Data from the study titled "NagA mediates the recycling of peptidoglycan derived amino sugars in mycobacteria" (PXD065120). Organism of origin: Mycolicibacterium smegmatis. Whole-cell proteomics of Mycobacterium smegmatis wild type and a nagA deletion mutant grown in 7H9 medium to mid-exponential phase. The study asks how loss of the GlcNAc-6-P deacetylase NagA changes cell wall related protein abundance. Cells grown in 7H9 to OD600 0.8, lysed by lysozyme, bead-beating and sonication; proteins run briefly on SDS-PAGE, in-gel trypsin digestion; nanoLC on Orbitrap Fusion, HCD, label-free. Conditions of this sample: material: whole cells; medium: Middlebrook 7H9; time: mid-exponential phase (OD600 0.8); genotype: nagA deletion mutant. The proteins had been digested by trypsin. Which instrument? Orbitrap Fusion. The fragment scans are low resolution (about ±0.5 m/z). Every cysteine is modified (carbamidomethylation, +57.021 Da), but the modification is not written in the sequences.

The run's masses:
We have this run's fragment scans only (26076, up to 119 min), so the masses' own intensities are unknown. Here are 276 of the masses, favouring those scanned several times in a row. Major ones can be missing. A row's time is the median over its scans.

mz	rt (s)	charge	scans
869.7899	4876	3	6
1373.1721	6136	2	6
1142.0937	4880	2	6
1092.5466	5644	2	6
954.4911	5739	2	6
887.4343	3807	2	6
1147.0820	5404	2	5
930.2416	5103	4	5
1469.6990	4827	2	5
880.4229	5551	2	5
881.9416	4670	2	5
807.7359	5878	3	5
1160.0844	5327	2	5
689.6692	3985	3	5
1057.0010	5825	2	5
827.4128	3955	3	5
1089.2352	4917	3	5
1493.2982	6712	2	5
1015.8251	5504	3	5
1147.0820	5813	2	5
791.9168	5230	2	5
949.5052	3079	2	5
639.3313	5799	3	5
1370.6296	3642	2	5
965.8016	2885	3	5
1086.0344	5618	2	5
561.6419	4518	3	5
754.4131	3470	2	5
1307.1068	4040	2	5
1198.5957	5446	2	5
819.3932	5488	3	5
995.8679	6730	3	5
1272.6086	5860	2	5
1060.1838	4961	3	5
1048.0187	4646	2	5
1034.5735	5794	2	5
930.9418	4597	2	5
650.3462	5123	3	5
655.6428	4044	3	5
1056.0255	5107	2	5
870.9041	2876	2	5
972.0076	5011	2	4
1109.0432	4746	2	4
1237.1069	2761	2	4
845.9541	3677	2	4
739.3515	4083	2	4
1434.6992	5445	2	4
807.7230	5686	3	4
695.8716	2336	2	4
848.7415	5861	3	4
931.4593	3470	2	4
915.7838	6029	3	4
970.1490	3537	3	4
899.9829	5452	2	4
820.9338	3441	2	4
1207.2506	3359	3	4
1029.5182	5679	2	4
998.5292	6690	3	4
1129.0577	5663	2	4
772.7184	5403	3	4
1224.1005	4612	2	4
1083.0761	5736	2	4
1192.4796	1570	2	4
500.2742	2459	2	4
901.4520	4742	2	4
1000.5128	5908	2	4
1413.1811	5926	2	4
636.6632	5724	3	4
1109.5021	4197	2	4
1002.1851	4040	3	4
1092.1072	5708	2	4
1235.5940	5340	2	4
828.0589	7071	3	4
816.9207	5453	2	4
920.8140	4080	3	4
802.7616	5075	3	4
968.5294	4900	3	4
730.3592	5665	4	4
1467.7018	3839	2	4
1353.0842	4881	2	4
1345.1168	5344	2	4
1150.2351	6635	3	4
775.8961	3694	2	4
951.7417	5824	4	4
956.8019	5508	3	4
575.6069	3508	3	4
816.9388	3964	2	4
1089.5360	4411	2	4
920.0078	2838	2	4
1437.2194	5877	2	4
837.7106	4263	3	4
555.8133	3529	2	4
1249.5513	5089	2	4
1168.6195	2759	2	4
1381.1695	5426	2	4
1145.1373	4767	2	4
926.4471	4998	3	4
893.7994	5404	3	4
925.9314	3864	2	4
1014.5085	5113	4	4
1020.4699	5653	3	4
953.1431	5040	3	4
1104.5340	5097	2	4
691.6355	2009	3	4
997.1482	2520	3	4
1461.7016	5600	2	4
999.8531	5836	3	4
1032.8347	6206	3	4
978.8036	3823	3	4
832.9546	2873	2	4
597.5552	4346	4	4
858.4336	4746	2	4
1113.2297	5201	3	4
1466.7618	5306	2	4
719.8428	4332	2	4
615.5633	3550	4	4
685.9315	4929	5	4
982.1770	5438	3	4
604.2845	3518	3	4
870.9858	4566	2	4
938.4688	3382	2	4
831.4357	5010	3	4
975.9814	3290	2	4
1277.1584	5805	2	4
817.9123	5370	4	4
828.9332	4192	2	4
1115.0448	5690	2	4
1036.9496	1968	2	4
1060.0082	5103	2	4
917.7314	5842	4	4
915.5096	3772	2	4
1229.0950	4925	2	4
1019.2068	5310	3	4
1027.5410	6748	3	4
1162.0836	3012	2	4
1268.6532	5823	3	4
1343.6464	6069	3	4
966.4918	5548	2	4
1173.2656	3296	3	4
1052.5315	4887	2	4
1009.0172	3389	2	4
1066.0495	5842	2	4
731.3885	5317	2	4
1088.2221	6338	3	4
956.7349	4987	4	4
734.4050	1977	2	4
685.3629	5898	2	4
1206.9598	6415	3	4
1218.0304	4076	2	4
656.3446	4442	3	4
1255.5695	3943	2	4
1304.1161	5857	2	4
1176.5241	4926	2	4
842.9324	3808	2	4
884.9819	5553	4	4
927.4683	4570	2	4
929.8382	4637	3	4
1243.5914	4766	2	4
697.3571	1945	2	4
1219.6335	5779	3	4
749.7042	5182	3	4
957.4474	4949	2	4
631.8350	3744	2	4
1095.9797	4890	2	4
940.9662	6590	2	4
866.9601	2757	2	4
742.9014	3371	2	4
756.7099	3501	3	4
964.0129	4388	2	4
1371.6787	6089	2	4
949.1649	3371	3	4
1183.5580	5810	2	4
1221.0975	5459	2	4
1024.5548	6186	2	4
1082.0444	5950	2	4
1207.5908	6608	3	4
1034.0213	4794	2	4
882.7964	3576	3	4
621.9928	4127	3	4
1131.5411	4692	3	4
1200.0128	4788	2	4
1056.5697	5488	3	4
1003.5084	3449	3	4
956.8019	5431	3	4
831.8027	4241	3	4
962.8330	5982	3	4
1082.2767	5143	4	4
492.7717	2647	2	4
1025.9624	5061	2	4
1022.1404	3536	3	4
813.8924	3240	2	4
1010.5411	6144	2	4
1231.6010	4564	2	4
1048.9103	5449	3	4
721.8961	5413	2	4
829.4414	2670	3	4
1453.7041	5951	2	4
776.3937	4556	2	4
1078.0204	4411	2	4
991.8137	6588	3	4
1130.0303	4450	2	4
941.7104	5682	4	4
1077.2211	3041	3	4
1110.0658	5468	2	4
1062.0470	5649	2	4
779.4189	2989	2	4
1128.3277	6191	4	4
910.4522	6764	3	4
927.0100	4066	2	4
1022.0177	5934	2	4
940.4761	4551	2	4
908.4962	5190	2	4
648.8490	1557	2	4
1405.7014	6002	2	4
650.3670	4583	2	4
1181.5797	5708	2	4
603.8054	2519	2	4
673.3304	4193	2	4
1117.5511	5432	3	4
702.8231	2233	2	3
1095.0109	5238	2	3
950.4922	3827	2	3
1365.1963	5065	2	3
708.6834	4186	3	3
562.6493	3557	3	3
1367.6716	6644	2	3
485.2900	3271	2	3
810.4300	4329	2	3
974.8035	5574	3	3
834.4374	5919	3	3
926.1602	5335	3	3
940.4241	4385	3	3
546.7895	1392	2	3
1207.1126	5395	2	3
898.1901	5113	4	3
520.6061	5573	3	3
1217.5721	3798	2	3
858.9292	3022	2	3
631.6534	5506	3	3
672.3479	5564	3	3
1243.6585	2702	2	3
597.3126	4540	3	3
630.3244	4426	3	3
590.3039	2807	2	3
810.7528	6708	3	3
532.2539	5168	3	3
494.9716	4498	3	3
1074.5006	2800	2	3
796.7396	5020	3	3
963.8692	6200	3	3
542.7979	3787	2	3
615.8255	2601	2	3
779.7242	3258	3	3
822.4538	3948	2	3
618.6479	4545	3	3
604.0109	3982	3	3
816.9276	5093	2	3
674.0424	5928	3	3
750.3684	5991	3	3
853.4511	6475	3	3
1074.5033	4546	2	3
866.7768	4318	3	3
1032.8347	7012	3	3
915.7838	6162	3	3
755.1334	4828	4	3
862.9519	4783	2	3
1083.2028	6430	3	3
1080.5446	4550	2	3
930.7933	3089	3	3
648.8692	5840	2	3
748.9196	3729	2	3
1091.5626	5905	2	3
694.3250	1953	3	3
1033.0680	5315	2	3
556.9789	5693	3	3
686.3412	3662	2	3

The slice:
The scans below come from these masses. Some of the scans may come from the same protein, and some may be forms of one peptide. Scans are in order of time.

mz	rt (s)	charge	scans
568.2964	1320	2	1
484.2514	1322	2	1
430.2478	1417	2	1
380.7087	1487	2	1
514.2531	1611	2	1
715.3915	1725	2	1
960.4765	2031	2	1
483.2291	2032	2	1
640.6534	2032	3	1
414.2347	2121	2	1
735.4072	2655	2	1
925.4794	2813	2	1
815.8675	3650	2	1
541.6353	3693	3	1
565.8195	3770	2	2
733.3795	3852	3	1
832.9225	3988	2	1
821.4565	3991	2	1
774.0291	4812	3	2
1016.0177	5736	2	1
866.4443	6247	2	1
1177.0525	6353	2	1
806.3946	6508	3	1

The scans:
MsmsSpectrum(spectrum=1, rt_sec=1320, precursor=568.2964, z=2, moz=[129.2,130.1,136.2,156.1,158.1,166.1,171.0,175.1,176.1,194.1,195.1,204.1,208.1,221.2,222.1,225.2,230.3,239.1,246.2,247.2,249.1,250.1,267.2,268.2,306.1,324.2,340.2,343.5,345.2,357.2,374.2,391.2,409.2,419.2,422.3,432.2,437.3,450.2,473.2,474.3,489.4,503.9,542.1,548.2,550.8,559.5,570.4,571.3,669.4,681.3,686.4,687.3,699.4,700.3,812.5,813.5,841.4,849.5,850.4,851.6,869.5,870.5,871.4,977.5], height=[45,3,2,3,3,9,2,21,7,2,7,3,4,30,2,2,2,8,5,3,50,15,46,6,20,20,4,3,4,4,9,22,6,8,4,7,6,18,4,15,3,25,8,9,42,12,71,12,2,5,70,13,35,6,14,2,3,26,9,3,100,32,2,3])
Suggested sequence: EHGIEPVAQR
Estimated confidence: almost certain, 98%
Alternative assignments: -
Labelled peaks: 869.5 is y8 | 570.4 is y5 | 249.1 is b2-H2O | 267.2 is b2 | 699.4 is y6 | 870.5 is y8 iso1 | 503.9 is y9^2 | 175.1 is y1 | 306.1 is b3-H2O | 324.2 is b3 | 812.5 is y7 | 559.5 is precursor-H2O^2 | 571.3 is y5 iso1 | 374.2 is y3 | 548.2 is b5-H2O | 239.1 is a2 | 419.2 is b4-H2O | 700.3 is y6 iso1 | 437.3 is b4 | 409.2 is a4 | 681.3 is y6-H2O | 357.2 is y3-NH3 | 473.2 is y4 | 158.1 is y1-NH3 | 813.5 is y7 iso1

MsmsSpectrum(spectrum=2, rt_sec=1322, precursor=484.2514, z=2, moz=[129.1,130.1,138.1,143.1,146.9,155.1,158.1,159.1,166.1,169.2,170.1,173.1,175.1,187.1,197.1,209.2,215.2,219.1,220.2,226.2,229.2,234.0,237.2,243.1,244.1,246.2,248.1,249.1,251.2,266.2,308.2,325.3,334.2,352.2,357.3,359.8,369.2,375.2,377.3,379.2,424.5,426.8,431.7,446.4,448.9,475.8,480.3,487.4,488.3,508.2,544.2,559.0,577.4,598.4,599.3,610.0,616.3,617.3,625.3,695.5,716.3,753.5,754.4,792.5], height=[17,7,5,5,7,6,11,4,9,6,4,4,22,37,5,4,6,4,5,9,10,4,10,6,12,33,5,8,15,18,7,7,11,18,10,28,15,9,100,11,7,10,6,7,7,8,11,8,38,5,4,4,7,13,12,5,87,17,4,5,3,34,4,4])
Suggested sequence: DVHQLEAR
Estimated confidence: almost certain, 99%
Alternative assignments: -
Labelled peaks: 377.3 is y6^2 | 616.3 is y5 | 488.3 is y4 | 187.1 is a2 | 753.5 is y6 | 246.2 is y2 | 175.1 is y1 | 352.2 is b3 | 617.3 is y5 iso1 | 598.4 is y5-H2O | 158.1 is y1-NH3 | 334.2 is b3-H2O | 480.3 is b4 | 229.2 is y2-NH3 | 357.3 is y3-H2O | 426.8 is y7^2 | 375.2 is y3 | 215.2 is b2 | 197.1 is b2-H2O | 754.4 is y6 iso1

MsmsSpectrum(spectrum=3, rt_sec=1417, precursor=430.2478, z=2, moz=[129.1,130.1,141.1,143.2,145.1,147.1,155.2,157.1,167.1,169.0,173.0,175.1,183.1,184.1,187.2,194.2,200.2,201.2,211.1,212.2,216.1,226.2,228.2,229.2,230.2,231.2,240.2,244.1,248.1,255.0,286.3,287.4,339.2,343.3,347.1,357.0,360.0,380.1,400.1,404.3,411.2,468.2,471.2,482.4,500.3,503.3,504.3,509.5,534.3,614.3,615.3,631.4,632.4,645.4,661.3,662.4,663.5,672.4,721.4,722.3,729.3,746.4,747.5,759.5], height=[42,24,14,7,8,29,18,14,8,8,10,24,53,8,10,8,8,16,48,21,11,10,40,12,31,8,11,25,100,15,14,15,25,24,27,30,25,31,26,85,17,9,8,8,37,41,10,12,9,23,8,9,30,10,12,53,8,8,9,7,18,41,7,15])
Suggested sequence: LNEVGVTK
Estimated confidence: almost certain, 99%
Alternative assignments: -
Labelled peaks: 248.1 is y2 | 404.3 is y4 | 211.1 is b2-NH3 | 129.1 is y1-H2O | 746.4 is y7 | 503.3 is y5 | 228.2 is b2 | 230.2 is y2-H2O | 632.4 is y6 | 357.0 is b3 | 147.1 is y1 | 347.1 is y3 | 339.2 is b3-H2O | 614.3 is y6-H2O | 504.3 is y5 iso1 | 200.2 is a2 | 747.5 is y7 iso1

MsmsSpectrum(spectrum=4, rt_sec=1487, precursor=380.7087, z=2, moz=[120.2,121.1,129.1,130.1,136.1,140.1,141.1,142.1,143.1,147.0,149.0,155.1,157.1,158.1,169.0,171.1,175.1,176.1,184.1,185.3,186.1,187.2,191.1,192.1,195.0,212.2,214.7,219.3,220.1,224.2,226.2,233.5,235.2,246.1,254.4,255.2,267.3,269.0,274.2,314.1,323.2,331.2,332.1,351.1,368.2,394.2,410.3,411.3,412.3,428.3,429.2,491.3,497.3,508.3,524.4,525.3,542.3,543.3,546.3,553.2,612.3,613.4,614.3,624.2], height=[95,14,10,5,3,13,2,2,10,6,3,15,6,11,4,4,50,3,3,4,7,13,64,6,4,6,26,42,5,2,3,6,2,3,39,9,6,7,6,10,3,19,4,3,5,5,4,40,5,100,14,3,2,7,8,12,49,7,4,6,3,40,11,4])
Suggested sequence: FANPGVR
Estimated confidence: almost certain, 99%
Alternative assignments: -
Labelled peaks: 428.3 is y4 | 191.1 is a2 | 175.1 is y1 | 542.3 is y5 | 219.3 is b2 | 613.4 is y6 | 411.3 is y4-NH3 | 214.7 is y4^2 | 331.2 is y3 | 429.2 is y4 iso1 | 525.3 is y5-NH3 | 614.3 is y6 iso1 | 158.1 is y1-NH3 | 314.1 is y3-NH3 | 543.3 is y5 iso1 | 274.2 is y2 | 157.1 is y1-H2O

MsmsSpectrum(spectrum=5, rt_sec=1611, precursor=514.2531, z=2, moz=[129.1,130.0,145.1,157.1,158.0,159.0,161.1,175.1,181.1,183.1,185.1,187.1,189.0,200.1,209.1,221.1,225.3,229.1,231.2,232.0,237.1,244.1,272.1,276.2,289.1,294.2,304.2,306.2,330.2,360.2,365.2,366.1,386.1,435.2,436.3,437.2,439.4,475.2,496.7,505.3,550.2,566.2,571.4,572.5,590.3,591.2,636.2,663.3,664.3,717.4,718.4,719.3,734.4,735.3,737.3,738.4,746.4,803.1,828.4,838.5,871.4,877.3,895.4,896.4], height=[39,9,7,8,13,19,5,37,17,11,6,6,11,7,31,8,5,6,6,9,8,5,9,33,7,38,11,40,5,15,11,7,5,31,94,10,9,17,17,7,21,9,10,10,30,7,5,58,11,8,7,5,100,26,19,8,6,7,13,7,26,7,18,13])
Suggested sequence: GVHALDEMR
Estimated confidence: almost certain, 99%
Alternative assignments: -
Labelled peaks: 734.4 is y6 | 436.3 is y7^2 | 663.3 is y5 | 306.2 is y2 | 129.1 is a2 | 294.2 is b3 | 175.1 is y1 | 435.2 is y3 | 871.4 is y7 | 735.3 is y6 iso1 | 550.2 is y4 | 158.0 is y1-NH3 | 664.3 is y5 iso1 | 365.2 is b4 | 183.1 is b4^2 | 157.1 is b2 | 717.4 is y6-NH3 | 289.1 is y2-NH3 | 505.3 is precursor-H2O^2

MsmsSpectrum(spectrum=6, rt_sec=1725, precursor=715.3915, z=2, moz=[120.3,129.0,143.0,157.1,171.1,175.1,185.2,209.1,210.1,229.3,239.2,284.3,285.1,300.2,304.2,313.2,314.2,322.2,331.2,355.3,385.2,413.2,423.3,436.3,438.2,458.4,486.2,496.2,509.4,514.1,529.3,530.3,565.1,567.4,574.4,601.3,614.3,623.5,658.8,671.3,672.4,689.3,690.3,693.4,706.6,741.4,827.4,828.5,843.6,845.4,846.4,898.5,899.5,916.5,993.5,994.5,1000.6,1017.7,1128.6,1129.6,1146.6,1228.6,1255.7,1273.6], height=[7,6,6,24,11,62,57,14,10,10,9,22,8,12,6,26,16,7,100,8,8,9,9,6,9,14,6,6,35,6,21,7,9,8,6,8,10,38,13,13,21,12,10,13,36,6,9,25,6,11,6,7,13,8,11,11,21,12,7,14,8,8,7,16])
Suggested sequence: IAVETAGVAATDRR
Estimated confidence: almost certain, 99%
Alternative assignments: -
Labelled peaks: 331.2 is y2 | 175.1 is y1 | 185.2 is b2 | 623.5 is y12^2 | 706.6 is precursor-H2O^2 | 509.4 is y10^2 | 313.2 is y2-H2O | 828.5 is y8-NH3 | 157.1 is a2 or y1-H2O | 284.3 is b3 | 672.4 is y6-NH3 | 529.3 is y4-H2O | 1000.6 is y10-NH3 | 1129.6 is y11-NH3 | 658.8 is y13^2 | 671.3 is y6-H2O | 899.5 is y9-NH3 | 689.3 is y6 | 1017.7 is y10 | 845.4 is y8 | 413.2 is b4 | 423.3 is y8^2 | 567.4 is b6-H2O | 1146.6 is y11 | 385.2 is a4 | 916.5 is y9 | 1228.6 is y12-NH3 | 601.3 is y5-NH3 | 1128.6 is y11-H2O | 1255.7 is b13 | 898.5 is y9-H2O | 846.4 is y8 iso1 | 496.2 is b5-H2O | 486.2 is a5 | 741.4 is b8

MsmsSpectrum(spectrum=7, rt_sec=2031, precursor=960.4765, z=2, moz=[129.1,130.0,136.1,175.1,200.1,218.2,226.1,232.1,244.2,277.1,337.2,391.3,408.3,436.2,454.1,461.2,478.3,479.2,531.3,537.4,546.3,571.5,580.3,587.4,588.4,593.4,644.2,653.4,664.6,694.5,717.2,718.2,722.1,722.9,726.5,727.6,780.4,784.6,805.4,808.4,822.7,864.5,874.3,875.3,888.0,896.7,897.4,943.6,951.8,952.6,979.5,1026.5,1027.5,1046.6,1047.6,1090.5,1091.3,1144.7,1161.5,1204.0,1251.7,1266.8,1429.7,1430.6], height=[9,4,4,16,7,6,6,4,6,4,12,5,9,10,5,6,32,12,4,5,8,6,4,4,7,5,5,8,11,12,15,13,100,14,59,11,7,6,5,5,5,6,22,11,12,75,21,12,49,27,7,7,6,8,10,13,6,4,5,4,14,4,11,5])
Suggested sequence: AGETERDDALIRDPYAK
Estimated confidence: almost certain, 99%
Alternative assignments: -
Labelled peaks: 722.1 is b13^2 | 896.7 is y15^2 | 951.8 is precursor-H2O^2 | 478.3 is y4 | 874.3 is b8 | 717.2 is y12^2 | 479.2 is y4 iso1 | 664.6 is b12^2 | 875.3 is b8 iso1 | 129.1 is b2 | 1046.6 is y9 | 200.1 is y2-H2O | 461.2 is y4-NH3 | 218.2 is y2 | 644.2 is b6 | 1161.5 is y10 | 593.4 is y5 | 1144.7 is y10-NH3 | 136.1 is Imm-Y

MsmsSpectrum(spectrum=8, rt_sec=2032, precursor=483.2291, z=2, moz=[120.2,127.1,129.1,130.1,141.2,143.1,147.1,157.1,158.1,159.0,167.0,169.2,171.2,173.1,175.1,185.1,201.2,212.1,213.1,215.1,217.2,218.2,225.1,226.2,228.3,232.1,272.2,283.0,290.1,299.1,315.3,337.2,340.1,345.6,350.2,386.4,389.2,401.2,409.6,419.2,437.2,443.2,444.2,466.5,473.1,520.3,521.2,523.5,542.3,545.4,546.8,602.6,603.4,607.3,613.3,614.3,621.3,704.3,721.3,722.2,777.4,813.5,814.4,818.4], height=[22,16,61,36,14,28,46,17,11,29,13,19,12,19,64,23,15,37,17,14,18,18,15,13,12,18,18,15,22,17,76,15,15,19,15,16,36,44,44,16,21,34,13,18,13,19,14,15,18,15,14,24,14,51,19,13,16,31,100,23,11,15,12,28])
Suggested sequence: FPNSMVDR
Estimated confidence: almost certain, 99%
Alternative assignments: -
Labelled peaks: 721.3 is y6 | 175.1 is y1 | 607.3 is y5 | 409.6 is y7^2 | 389.2 is y3 | 818.4 is y7 | 722.2 is y6 iso1 | 290.1 is y2 | 520.3 is y4 | 217.2 is a2 | 272.2 is y2-H2O | 157.1 is y1-H2O

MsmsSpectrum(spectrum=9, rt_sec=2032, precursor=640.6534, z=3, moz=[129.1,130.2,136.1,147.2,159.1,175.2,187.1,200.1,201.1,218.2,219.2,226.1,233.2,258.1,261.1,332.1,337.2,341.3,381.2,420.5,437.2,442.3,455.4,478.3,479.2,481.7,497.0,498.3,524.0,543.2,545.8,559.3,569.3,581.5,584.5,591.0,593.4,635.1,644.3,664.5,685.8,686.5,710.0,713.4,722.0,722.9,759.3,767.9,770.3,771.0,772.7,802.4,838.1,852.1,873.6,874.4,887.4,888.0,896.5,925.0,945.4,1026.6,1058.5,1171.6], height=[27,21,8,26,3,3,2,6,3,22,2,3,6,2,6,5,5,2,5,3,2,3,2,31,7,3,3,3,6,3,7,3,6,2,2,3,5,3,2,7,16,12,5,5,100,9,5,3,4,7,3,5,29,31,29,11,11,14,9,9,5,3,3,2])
Same neutral mass as scan 7, at another charge and at about the same time. Recurring here: scan 7's b2, b6, b12^2, b13^2, y2, y4, y5 and y15^2.
Suggested sequence: AGETERDDALIRDPYAK
Estimated confidence: almost certain, 99%
Alternative assignments: -
Labelled peaks: 722.0 is b13^2 | 852.1 is b15^2 | 478.3 is y4 | 129.1 is b2 | 147.2 is y1 | 218.2 is y2 | 887.4 is b16^2 or y15-H2O^2 | 896.5 is y15^2 | 925.0 is y16^2 | 136.1 is Imm-Y | 479.2 is y4 iso1 | 664.5 is b12^2 | 524.0 is y9^2 | 200.1 is y2-H2O | 593.4 is y5 | 759.3 is b7 | 945.4 is b9 | 381.2 is y3 | 770.3 is b14^2 | 1058.5 is b10 | 644.3 is b6 | 581.5 is y10^2 | 341.3 is b4-H2O | 1171.6 is b11 | 258.1 is b3

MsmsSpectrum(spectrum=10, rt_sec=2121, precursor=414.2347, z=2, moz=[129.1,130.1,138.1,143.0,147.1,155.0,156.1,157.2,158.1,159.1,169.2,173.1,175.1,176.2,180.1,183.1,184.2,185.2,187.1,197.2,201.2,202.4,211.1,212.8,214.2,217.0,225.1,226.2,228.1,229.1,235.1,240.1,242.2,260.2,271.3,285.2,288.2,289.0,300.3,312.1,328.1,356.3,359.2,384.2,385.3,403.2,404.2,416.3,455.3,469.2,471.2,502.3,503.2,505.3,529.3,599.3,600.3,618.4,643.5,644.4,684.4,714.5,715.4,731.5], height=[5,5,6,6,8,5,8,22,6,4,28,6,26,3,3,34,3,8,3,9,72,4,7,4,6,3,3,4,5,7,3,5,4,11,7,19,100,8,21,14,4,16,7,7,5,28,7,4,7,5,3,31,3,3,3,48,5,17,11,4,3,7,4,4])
Suggested sequence: EVPVDLR
Estimated confidence: almost certain, 99%
Alternative assignments: -
Labelled peaks: 288.2 is y2 | 201.2 is a2 | 599.3 is y5 | 502.3 is y4 | 403.2 is y3 | 175.1 is y1 | 157.2 is y1-H2O | 300.3 is y5^2 | 229.1 is b2 | 211.1 is b2-H2O | 404.2 is y3 iso1 | 600.3 is y5 iso1 | 503.2 is y4 iso1

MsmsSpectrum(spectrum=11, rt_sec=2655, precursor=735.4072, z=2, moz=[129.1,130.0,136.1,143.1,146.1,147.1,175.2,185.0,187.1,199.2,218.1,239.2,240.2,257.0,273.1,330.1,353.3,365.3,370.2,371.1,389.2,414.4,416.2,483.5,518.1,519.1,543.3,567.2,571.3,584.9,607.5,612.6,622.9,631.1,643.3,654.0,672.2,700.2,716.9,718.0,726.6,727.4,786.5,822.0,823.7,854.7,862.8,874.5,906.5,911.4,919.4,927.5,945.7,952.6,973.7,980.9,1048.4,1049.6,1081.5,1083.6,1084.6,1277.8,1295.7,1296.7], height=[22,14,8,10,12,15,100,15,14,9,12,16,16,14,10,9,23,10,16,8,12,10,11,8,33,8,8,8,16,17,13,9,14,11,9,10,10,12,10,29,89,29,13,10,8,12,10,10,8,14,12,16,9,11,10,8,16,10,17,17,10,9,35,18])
Suggested sequence: QQLLALREEVDR
Estimated confidence: almost certain, 99%
Alternative assignments: -
Labelled peaks: 175.2 is y1 | 726.6 is precursor-H2O^2 | 1295.7 is b11 | 518.1 is y4 | 353.3 is b3-NH3 | 1296.7 is b11 iso1 | 1081.5 is b9 | 1083.6 is y9-NH3 | 239.2 is b2-H2O | 370.2 is b3 | 257.0 is b2 | 607.5 is y10^2 | 389.2 is y3 | 952.6 is b8 | 273.1 is y2-NH3 | 1084.6 is y9-NH3 iso1 | 519.1 is y4 iso1 | 483.5 is b4 | 823.7 is b7

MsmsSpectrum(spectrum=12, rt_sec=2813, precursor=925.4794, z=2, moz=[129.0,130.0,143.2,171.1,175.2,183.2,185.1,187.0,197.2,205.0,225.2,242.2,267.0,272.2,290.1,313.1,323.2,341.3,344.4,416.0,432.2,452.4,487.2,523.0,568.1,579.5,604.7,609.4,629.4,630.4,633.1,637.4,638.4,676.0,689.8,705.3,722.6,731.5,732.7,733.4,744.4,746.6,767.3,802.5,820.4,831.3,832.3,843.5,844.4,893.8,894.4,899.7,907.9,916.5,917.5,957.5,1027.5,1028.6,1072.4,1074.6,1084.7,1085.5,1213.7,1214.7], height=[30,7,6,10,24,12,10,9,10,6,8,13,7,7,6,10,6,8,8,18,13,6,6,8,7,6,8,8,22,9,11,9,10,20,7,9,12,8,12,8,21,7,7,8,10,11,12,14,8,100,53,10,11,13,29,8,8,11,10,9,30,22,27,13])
Suggested sequence: AVQSNHEGALVDAIQAAR
Estimated confidence: almost certain, 99%
Alternative assignments: -
Labelled peaks: 894.4 is b9 | 1084.7 is y11 | 1213.7 is y12 | 175.2 is y1 | 629.4 is y6 | 1085.5 is y11 iso1 | 744.4 is y7 | 676.0 is y13^2 | 843.5 is y8 | 1214.7 is y12 iso1 | 916.5 is precursor-H2O^2 | 171.1 is b2 | 637.4 is b6 | 630.4 is y6 iso1 | 609.4 is a6 | 844.4 is y8 iso1 | 1027.5 is y10 | 143.2 is a2

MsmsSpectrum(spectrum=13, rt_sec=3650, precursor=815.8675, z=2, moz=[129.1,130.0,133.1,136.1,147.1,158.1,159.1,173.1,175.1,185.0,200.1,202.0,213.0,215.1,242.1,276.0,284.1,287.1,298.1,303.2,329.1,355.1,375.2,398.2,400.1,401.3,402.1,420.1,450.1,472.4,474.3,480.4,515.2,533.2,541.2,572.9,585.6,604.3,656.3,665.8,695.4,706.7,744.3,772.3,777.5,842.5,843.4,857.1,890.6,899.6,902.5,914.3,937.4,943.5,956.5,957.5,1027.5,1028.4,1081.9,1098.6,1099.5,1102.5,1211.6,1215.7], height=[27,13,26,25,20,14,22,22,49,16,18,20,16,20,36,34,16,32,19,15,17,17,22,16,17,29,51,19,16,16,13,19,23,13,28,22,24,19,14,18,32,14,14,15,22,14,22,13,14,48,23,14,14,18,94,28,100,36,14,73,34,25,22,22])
Suggested sequence: DCGSLAAGGFGSAAAYR
Estimated confidence: almost certain, 99%
Alternative assignments: -
Labelled peaks: 1027.5 is y11 | 956.5 is y10 | 1098.6 is y12 | 402.1 is b4-H2O | 175.1 is y1 | 899.6 is y9 | 1028.4 is y11 iso1 | 1099.5 is y12 iso1 | 276.0 is b2 | 695.4 is y7 | 957.5 is y10 iso1 | 136.1 is Imm-Y | 515.2 is b5-H2O | 1211.6 is y13 | 420.1 is b4 | 480.4 is y4 | 604.3 is b6 | 842.5 is y8 | 158.1 is y1-NH3 | 533.2 is b5

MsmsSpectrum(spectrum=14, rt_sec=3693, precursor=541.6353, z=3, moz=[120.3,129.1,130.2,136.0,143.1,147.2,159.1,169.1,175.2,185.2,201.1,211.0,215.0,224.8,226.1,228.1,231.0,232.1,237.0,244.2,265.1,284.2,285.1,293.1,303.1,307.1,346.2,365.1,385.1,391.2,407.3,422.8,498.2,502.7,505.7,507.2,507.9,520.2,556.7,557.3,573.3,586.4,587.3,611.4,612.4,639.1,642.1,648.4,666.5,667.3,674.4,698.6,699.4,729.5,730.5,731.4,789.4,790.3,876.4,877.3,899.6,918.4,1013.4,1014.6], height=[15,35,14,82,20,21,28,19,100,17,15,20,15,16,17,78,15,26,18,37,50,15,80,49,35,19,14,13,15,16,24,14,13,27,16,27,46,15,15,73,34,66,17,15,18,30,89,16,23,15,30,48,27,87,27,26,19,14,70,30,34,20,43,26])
Suggested sequence: VQIGIVHFGVGGFHR
Estimated confidence: almost certain, 99%
Alternative assignments: -
Labelled peaks: 175.2 is y1 | 642.1 is y12^2 | 729.5 is y7 | 228.1 is b2 | 557.3 is y10^2 | 876.4 is y8 | 293.1 is y8^3 | 698.6 is y13^2 | 1013.4 is y9 | 244.2 is y7^3 | 573.3 is y5 | 877.3 is y8 iso1 | 507.2 is y9^2 | 730.5 is y7 iso1 | 1014.6 is y9 iso1 | 211.0 is b2-NH3 | 120.3 is Imm-F | 365.1 is y7^2 or b7-H2O^2

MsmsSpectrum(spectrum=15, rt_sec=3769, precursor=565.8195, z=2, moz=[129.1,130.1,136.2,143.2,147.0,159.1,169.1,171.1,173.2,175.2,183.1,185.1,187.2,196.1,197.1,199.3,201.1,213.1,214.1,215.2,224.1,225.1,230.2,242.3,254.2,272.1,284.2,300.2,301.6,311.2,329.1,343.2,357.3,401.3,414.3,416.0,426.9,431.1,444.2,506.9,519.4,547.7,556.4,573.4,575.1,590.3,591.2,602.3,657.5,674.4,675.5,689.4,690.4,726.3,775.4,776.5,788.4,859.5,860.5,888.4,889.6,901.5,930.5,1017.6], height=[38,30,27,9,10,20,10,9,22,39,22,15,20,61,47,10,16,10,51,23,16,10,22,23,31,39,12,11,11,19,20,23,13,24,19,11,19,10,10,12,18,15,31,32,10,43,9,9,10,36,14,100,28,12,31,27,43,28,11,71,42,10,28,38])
Suggested sequence: LSAAVVASWAR
Estimated confidence: almost certain, 99%
Alternative assignments: -
Labelled peaks: 689.4 is y6 | 788.4 is y7 | 590.3 is y5 | 272.1 is b3 | 175.2 is y1 | 1017.6 is y10 | 556.4 is precursor-H2O^2 | 254.2 is b3-H2O | 690.4 is y6 iso1 | 930.5 is y9 | 859.5 is y8 | 343.2 is b4 | 183.1 is b2-H2O | 173.2 is a2 | 159.1 is Imm-W | 414.3 is a5 or y3-H2O | 519.4 is y4 | 201.1 is b2 | 860.5 is y8 iso1 | 591.2 is y5 iso1

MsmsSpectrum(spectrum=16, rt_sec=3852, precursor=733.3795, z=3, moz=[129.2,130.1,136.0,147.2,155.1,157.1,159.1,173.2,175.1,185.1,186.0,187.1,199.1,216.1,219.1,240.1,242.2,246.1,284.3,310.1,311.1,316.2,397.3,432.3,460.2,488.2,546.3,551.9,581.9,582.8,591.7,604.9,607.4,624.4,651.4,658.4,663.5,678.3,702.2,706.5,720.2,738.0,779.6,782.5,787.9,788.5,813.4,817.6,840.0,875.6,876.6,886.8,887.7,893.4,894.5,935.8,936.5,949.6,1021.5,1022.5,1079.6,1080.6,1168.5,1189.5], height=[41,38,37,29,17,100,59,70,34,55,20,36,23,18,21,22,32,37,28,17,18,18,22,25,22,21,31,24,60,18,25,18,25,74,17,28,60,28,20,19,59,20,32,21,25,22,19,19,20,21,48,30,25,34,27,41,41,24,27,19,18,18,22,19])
Suggested sequence: ALGSPPTTATAGAHADAYLWVK
Estimated confidence: almost certain, 99%
Alternative assignments: -
Labelled peaks: 157.1 is a2 | 624.4 is b7 | 159.1 is Imm-W | 185.1 is b2 | 935.8 is y18^2 | 129.2 is y1-H2O | 136.0 is Imm-Y | 246.1 is y2 | 242.2 is b3 | 779.6 is y6 | 147.2 is y1 | 894.5 is y7 | 787.9 is y15^2 | 432.3 is y3 | 551.9 is y9^2 | 702.2 is y13^2 | 311.1 is b4-H2O | 651.4 is y12^2

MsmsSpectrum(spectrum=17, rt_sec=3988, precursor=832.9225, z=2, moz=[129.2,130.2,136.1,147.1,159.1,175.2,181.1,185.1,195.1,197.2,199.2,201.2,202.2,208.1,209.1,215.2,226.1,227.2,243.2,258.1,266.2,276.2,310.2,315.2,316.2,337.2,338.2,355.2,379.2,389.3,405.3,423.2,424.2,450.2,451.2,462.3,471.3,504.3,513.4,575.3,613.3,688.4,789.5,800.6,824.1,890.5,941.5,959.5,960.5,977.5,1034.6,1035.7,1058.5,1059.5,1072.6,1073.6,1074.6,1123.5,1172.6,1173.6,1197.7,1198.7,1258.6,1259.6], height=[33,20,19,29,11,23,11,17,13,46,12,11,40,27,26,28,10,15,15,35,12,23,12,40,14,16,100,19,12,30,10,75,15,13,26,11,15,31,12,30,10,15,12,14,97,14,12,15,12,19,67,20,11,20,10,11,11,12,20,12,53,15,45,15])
Suggested sequence: QPEIYGSTTLADIEK
Estimated confidence: almost certain, 99%
Alternative assignments: -
Labelled peaks: 338.2 is b3-NH3 | 824.1 is precursor-H2O^2 | 1034.6 is y10 | 1197.7 is y11 | 1258.6 is b12-H2O | 258.1 is y2-H2O | 129.2 is y1-H2O | 504.3 is y4 | 389.3 is y3 | 575.3 is y5 | 147.1 is y1 | 208.1 is b2-H2O | 451.2 is b4-NH3 | 276.2 is y2 | 1035.7 is y10 iso1 | 977.5 is y9 or b9 | 136.1 is Imm-Y | 355.2 is b3 | 337.2 is b3-H2O | 1198.7 is y11 iso1 | 688.4 is y6 or b6 | 959.5 is b9-H2O or y9-H2O | 890.5 is y8 | 450.2 is b4-H2O | 789.5 is y7 | 1073.6 is b10-NH3 | 613.3 is b5-H2O | 226.1 is b2 | 1072.6 is b10-H2O

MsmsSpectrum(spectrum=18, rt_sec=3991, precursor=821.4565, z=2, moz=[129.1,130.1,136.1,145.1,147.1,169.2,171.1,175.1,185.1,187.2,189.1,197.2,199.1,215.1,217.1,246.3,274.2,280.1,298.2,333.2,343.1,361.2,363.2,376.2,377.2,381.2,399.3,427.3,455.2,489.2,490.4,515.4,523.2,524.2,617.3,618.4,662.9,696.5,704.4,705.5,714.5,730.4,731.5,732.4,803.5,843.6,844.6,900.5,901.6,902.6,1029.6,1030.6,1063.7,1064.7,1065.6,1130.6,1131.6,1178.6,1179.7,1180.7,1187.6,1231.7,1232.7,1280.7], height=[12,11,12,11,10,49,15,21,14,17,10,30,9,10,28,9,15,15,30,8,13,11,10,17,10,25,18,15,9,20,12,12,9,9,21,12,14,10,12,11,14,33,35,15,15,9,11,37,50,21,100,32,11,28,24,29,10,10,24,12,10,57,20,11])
Suggested sequence: ITPVTTPEVISTVER
Estimated confidence: almost certain, 98%
Alternative assignments: -
Labelled peaks: 1029.6 is y9 | 1231.7 is y11 | 1030.6 is y9 iso1 | 197.2 is b2-H2O | 1130.6 is y10 | 175.1 is y1 | 1232.7 is y11 iso1 | 187.2 is a2 | 803.5 is y7 | 714.5 is y13^2 | 704.4 is y6 | 515.4 is y9^2 | 215.1 is b2 | 1131.6 is y10 iso1

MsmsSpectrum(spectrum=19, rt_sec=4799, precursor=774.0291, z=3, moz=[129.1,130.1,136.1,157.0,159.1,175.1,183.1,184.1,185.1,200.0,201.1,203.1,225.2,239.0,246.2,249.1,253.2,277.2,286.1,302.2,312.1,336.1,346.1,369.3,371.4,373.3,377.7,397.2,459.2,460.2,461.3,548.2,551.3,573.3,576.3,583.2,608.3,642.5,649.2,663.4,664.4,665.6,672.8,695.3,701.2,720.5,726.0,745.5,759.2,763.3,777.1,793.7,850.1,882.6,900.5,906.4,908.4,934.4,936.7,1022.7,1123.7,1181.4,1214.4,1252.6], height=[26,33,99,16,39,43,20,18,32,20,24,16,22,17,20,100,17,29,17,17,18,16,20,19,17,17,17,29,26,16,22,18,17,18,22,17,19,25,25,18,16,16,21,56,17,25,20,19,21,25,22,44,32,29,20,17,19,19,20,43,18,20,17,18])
Suggested sequence: YLTEDLPVHADDLTEFNGDR
Estimated confidence: almost certain, 99%
Alternative assignments: -
Labelled peaks: 249.1 is a2 | 136.1 is Imm-Y | 695.3 is y12^2 | 793.7 is y14^2 | 1022.7 is y18^2 | 175.1 is y1 | 850.1 is y15^2 | 277.2 is b2 | 461.3 is y4 | 1181.4 is y10 | 934.4 is y8-NH3 | 608.3 is y5 | 369.3 is y6^2 | 1252.6 is y11 | 157.0 is y1-H2O

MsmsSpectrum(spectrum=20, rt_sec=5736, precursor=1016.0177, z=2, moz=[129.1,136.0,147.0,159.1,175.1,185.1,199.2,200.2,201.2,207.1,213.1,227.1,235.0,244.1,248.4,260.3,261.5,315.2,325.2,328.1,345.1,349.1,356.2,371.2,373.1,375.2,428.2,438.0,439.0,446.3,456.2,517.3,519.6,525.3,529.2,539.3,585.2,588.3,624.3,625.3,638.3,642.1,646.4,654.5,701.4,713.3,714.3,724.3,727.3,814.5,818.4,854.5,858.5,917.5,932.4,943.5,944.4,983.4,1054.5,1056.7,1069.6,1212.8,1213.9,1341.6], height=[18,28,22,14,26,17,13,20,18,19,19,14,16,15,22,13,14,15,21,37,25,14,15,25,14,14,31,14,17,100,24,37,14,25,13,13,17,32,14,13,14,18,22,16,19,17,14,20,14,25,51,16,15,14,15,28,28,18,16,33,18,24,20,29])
Suggested sequence: YAPDDQEGVIELLAAPTTK
Estimated confidence: almost certain, 99%
Alternative assignments: -
Labelled peaks: 446.3 is y4 | 517.3 is y5 | 1056.7 is y10 | 588.3 is y6 | 428.2 is y4-H2O | 1341.6 is y13 | 943.5 is y9 | 814.5 is y8 | 1212.8 is y12 | 147.0 is y1 | 1213.9 is y12 iso1 | 207.1 is a2 | 701.4 is y7 | 129.1 is y1-H2O | 235.0 is b2 | 349.1 is y3

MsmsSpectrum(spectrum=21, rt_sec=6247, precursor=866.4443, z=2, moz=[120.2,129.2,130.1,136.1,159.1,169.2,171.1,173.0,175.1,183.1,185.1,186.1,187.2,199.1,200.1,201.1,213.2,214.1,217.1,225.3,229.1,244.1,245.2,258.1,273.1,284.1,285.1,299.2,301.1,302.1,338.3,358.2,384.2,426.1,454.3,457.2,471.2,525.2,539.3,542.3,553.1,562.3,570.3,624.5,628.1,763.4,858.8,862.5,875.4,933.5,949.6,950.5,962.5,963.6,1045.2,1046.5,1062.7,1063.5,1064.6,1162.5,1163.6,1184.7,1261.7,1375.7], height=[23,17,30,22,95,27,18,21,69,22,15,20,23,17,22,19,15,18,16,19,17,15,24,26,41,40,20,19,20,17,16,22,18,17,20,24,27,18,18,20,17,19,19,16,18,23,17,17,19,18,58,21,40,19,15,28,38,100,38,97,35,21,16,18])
Suggested sequence: IGWNVVTSALENSWR
Estimated confidence: almost certain, 99%
Alternative assignments: -
Labelled peaks: 1063.5 is y9 | 1162.5 is y10 | 159.1 is Imm-W | 175.1 is y1 | 962.5 is y8 | 1064.6 is y9 iso1 | 1163.6 is y10 iso1 | 1046.5 is y9-NH3 | 471.2 is b4 | 542.3 is a5 | 454.3 is b4-NH3 | 875.4 is y7 | 570.3 is b5 | 562.3 is y4 | 963.6 is y8 iso1 | 171.1 is b2 | 1375.7 is y12 | 1261.7 is y11

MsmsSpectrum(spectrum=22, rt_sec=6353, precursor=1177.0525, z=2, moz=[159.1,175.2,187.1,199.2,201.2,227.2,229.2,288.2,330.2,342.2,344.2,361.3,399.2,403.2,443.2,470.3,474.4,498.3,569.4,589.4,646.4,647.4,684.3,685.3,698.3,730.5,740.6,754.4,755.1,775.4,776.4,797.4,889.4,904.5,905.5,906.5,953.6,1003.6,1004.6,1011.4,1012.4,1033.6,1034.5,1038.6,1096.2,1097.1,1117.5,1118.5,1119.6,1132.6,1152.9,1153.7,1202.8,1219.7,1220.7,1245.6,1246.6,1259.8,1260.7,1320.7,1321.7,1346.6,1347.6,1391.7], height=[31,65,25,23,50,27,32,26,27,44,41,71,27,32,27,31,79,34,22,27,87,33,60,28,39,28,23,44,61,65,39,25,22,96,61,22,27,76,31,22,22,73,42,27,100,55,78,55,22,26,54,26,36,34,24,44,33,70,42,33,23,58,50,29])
Suggested sequence: TDDDTWDIATSVGSTAVMVAAAR
Estimated confidence: highly likely, 90%
Alternative assignments: -
Labelled peaks: 1033.6 is y11 | 175.2 is y1 | 1034.5 is y11 iso1 | 1219.7 is y13 | 1320.7 is y14 | 159.1 is Imm-W | 1391.7 is y15 | 1132.6 is y12 | 1220.7 is y13 iso1 | 199.2 is b2-H2O | 1321.7 is y14 iso1 | 1011.4 is y20^2 | 889.4 is y9

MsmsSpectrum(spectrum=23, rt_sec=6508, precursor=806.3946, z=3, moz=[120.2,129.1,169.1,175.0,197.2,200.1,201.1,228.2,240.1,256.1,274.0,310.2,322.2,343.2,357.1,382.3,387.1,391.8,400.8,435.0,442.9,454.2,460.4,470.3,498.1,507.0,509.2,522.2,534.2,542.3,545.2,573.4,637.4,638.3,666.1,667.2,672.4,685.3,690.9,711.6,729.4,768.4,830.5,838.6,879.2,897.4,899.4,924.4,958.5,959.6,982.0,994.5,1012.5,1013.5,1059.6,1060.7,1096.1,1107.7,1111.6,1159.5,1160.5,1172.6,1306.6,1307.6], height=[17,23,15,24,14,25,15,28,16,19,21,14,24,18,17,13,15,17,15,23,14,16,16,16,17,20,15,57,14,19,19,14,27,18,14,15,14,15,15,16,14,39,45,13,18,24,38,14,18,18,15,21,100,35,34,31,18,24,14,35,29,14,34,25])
Suggested sequence: EKASEGTPVIVFFDEMDSIFR
Estimated confidence: almost certain, 99%
Alternative assignments: -
Labelled peaks: 1012.5 is y8 or b10 | 522.2 is y4 | 768.4 is y6 | 899.4 is b9 | 1159.5 is y9 | 1306.6 is y10 | 1160.5 is y9 iso1 | 637.4 is y5 | 1307.6 is y10 iso1 | 322.2 is y2 | 175.0 is y1 | 897.4 is y7 | 994.5 is b10-H2O | 507.0 is b10^2 or y8^2 | 545.2 is b5 | 120.2 is Imm-F | 240.1 is b2-H2O | 400.8 is b8^2 | 685.3 is b7-H2O | 1111.6 is b11

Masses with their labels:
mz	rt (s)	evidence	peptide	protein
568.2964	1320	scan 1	EHGIEPVAQR	MSMEG_0095
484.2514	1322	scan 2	DVHQLEAR	mpa
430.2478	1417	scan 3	LNEVGVTK	celA
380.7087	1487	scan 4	FANPGVR	Mannitol dehydrogenase (I7G880)
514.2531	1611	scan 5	GVHALDEMR	MSMEG_0095
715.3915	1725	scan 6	IAVETAGVAATDRR	MSMEG_0095
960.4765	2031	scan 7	AGETERDDALIRDPYAK	MSMEG_0095
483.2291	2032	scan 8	FPNSMVDR	Mannitol dehydrogenase (I7G880)
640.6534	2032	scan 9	AGETERDDALIRDPYAK	MSMEG_0095
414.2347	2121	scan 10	EVPVDLR	MSMEG_0095 (or a close relative)
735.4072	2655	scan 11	QQLLALREEVDR	mpa
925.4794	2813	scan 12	AVQSNHEGALVDAIQAAR	aroQ
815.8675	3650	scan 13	DCGSLAAGGFGSAAAYR	celA
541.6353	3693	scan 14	VQIGIVHFGVGGFHR	Mannitol dehydrogenase (I7G880)
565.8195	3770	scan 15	LSAAVVASWAR	Mannitol dehydrogenase (I7G880)
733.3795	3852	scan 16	ALGSPPTTATAGAHADAYLWVK	celA
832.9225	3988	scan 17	QPEIYGSTTLADIEK	aroQ
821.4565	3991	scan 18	ITPVTTPEVISTVER	Mannitol dehydrogenase (I7G880)
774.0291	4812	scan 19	YLTEDLPVHADDLTEFNGDR	mpa
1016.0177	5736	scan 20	YAPDDQEGVIELLAAPTTK	Mannitol dehydrogenase (I7G880)
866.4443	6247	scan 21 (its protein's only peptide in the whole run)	IGWNVVTSALENSWR	Monooxygenase (A0QZM7) (rests on one peptide)
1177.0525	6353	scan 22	TDDDTWDIATSVGSTAVMVAAAR	MSMEG_0095
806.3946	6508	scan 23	EKASEGTPVIVFFDEMDSIFR	mpa

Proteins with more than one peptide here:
- Scans 1, 5, 6, 7, 9, 10 and 22: 6 peptides of Putative S-adenosyl-L-methionine-dependent methyltransferase MSMEG_0095/MSMEI_0092 (MSMEG_0095, A0QNM2). These scans cover residues 6-45, 148-157, 159-165, 216-229 and 277-285 of its 311 residues. 1 of the peptides could also come from a close relative.
- Scans 2, 11, 19 and 23: 4 peptides of Proteasome-associated ATPase (mpa, A0QZ54). These scans cover residues 59-66, 86-97, 362-382 and 456-475 of its 613 residues.
- Scans 3, 13 and 16: 3 peptides of Glucanase (celA, I7GG38). These scans cover residues 120-136, 212-219 and 276-297 of its 329 residues.
- Scans 4, 8, 14, 15, 18 and 20: 6 peptides of Mannitol dehydrogenase (MSMEI_5426, I7G880). These scans cover residues 48-62, 130-148, 228-250, 366-372 and 406-416 of its 493 residues.
- Scans 12 and 17: 2 peptides of 3-dehydroquinate dehydratase (aroQ, A0QTQ0). These scans cover residues 21-35 and 50-67 of its 145 residues.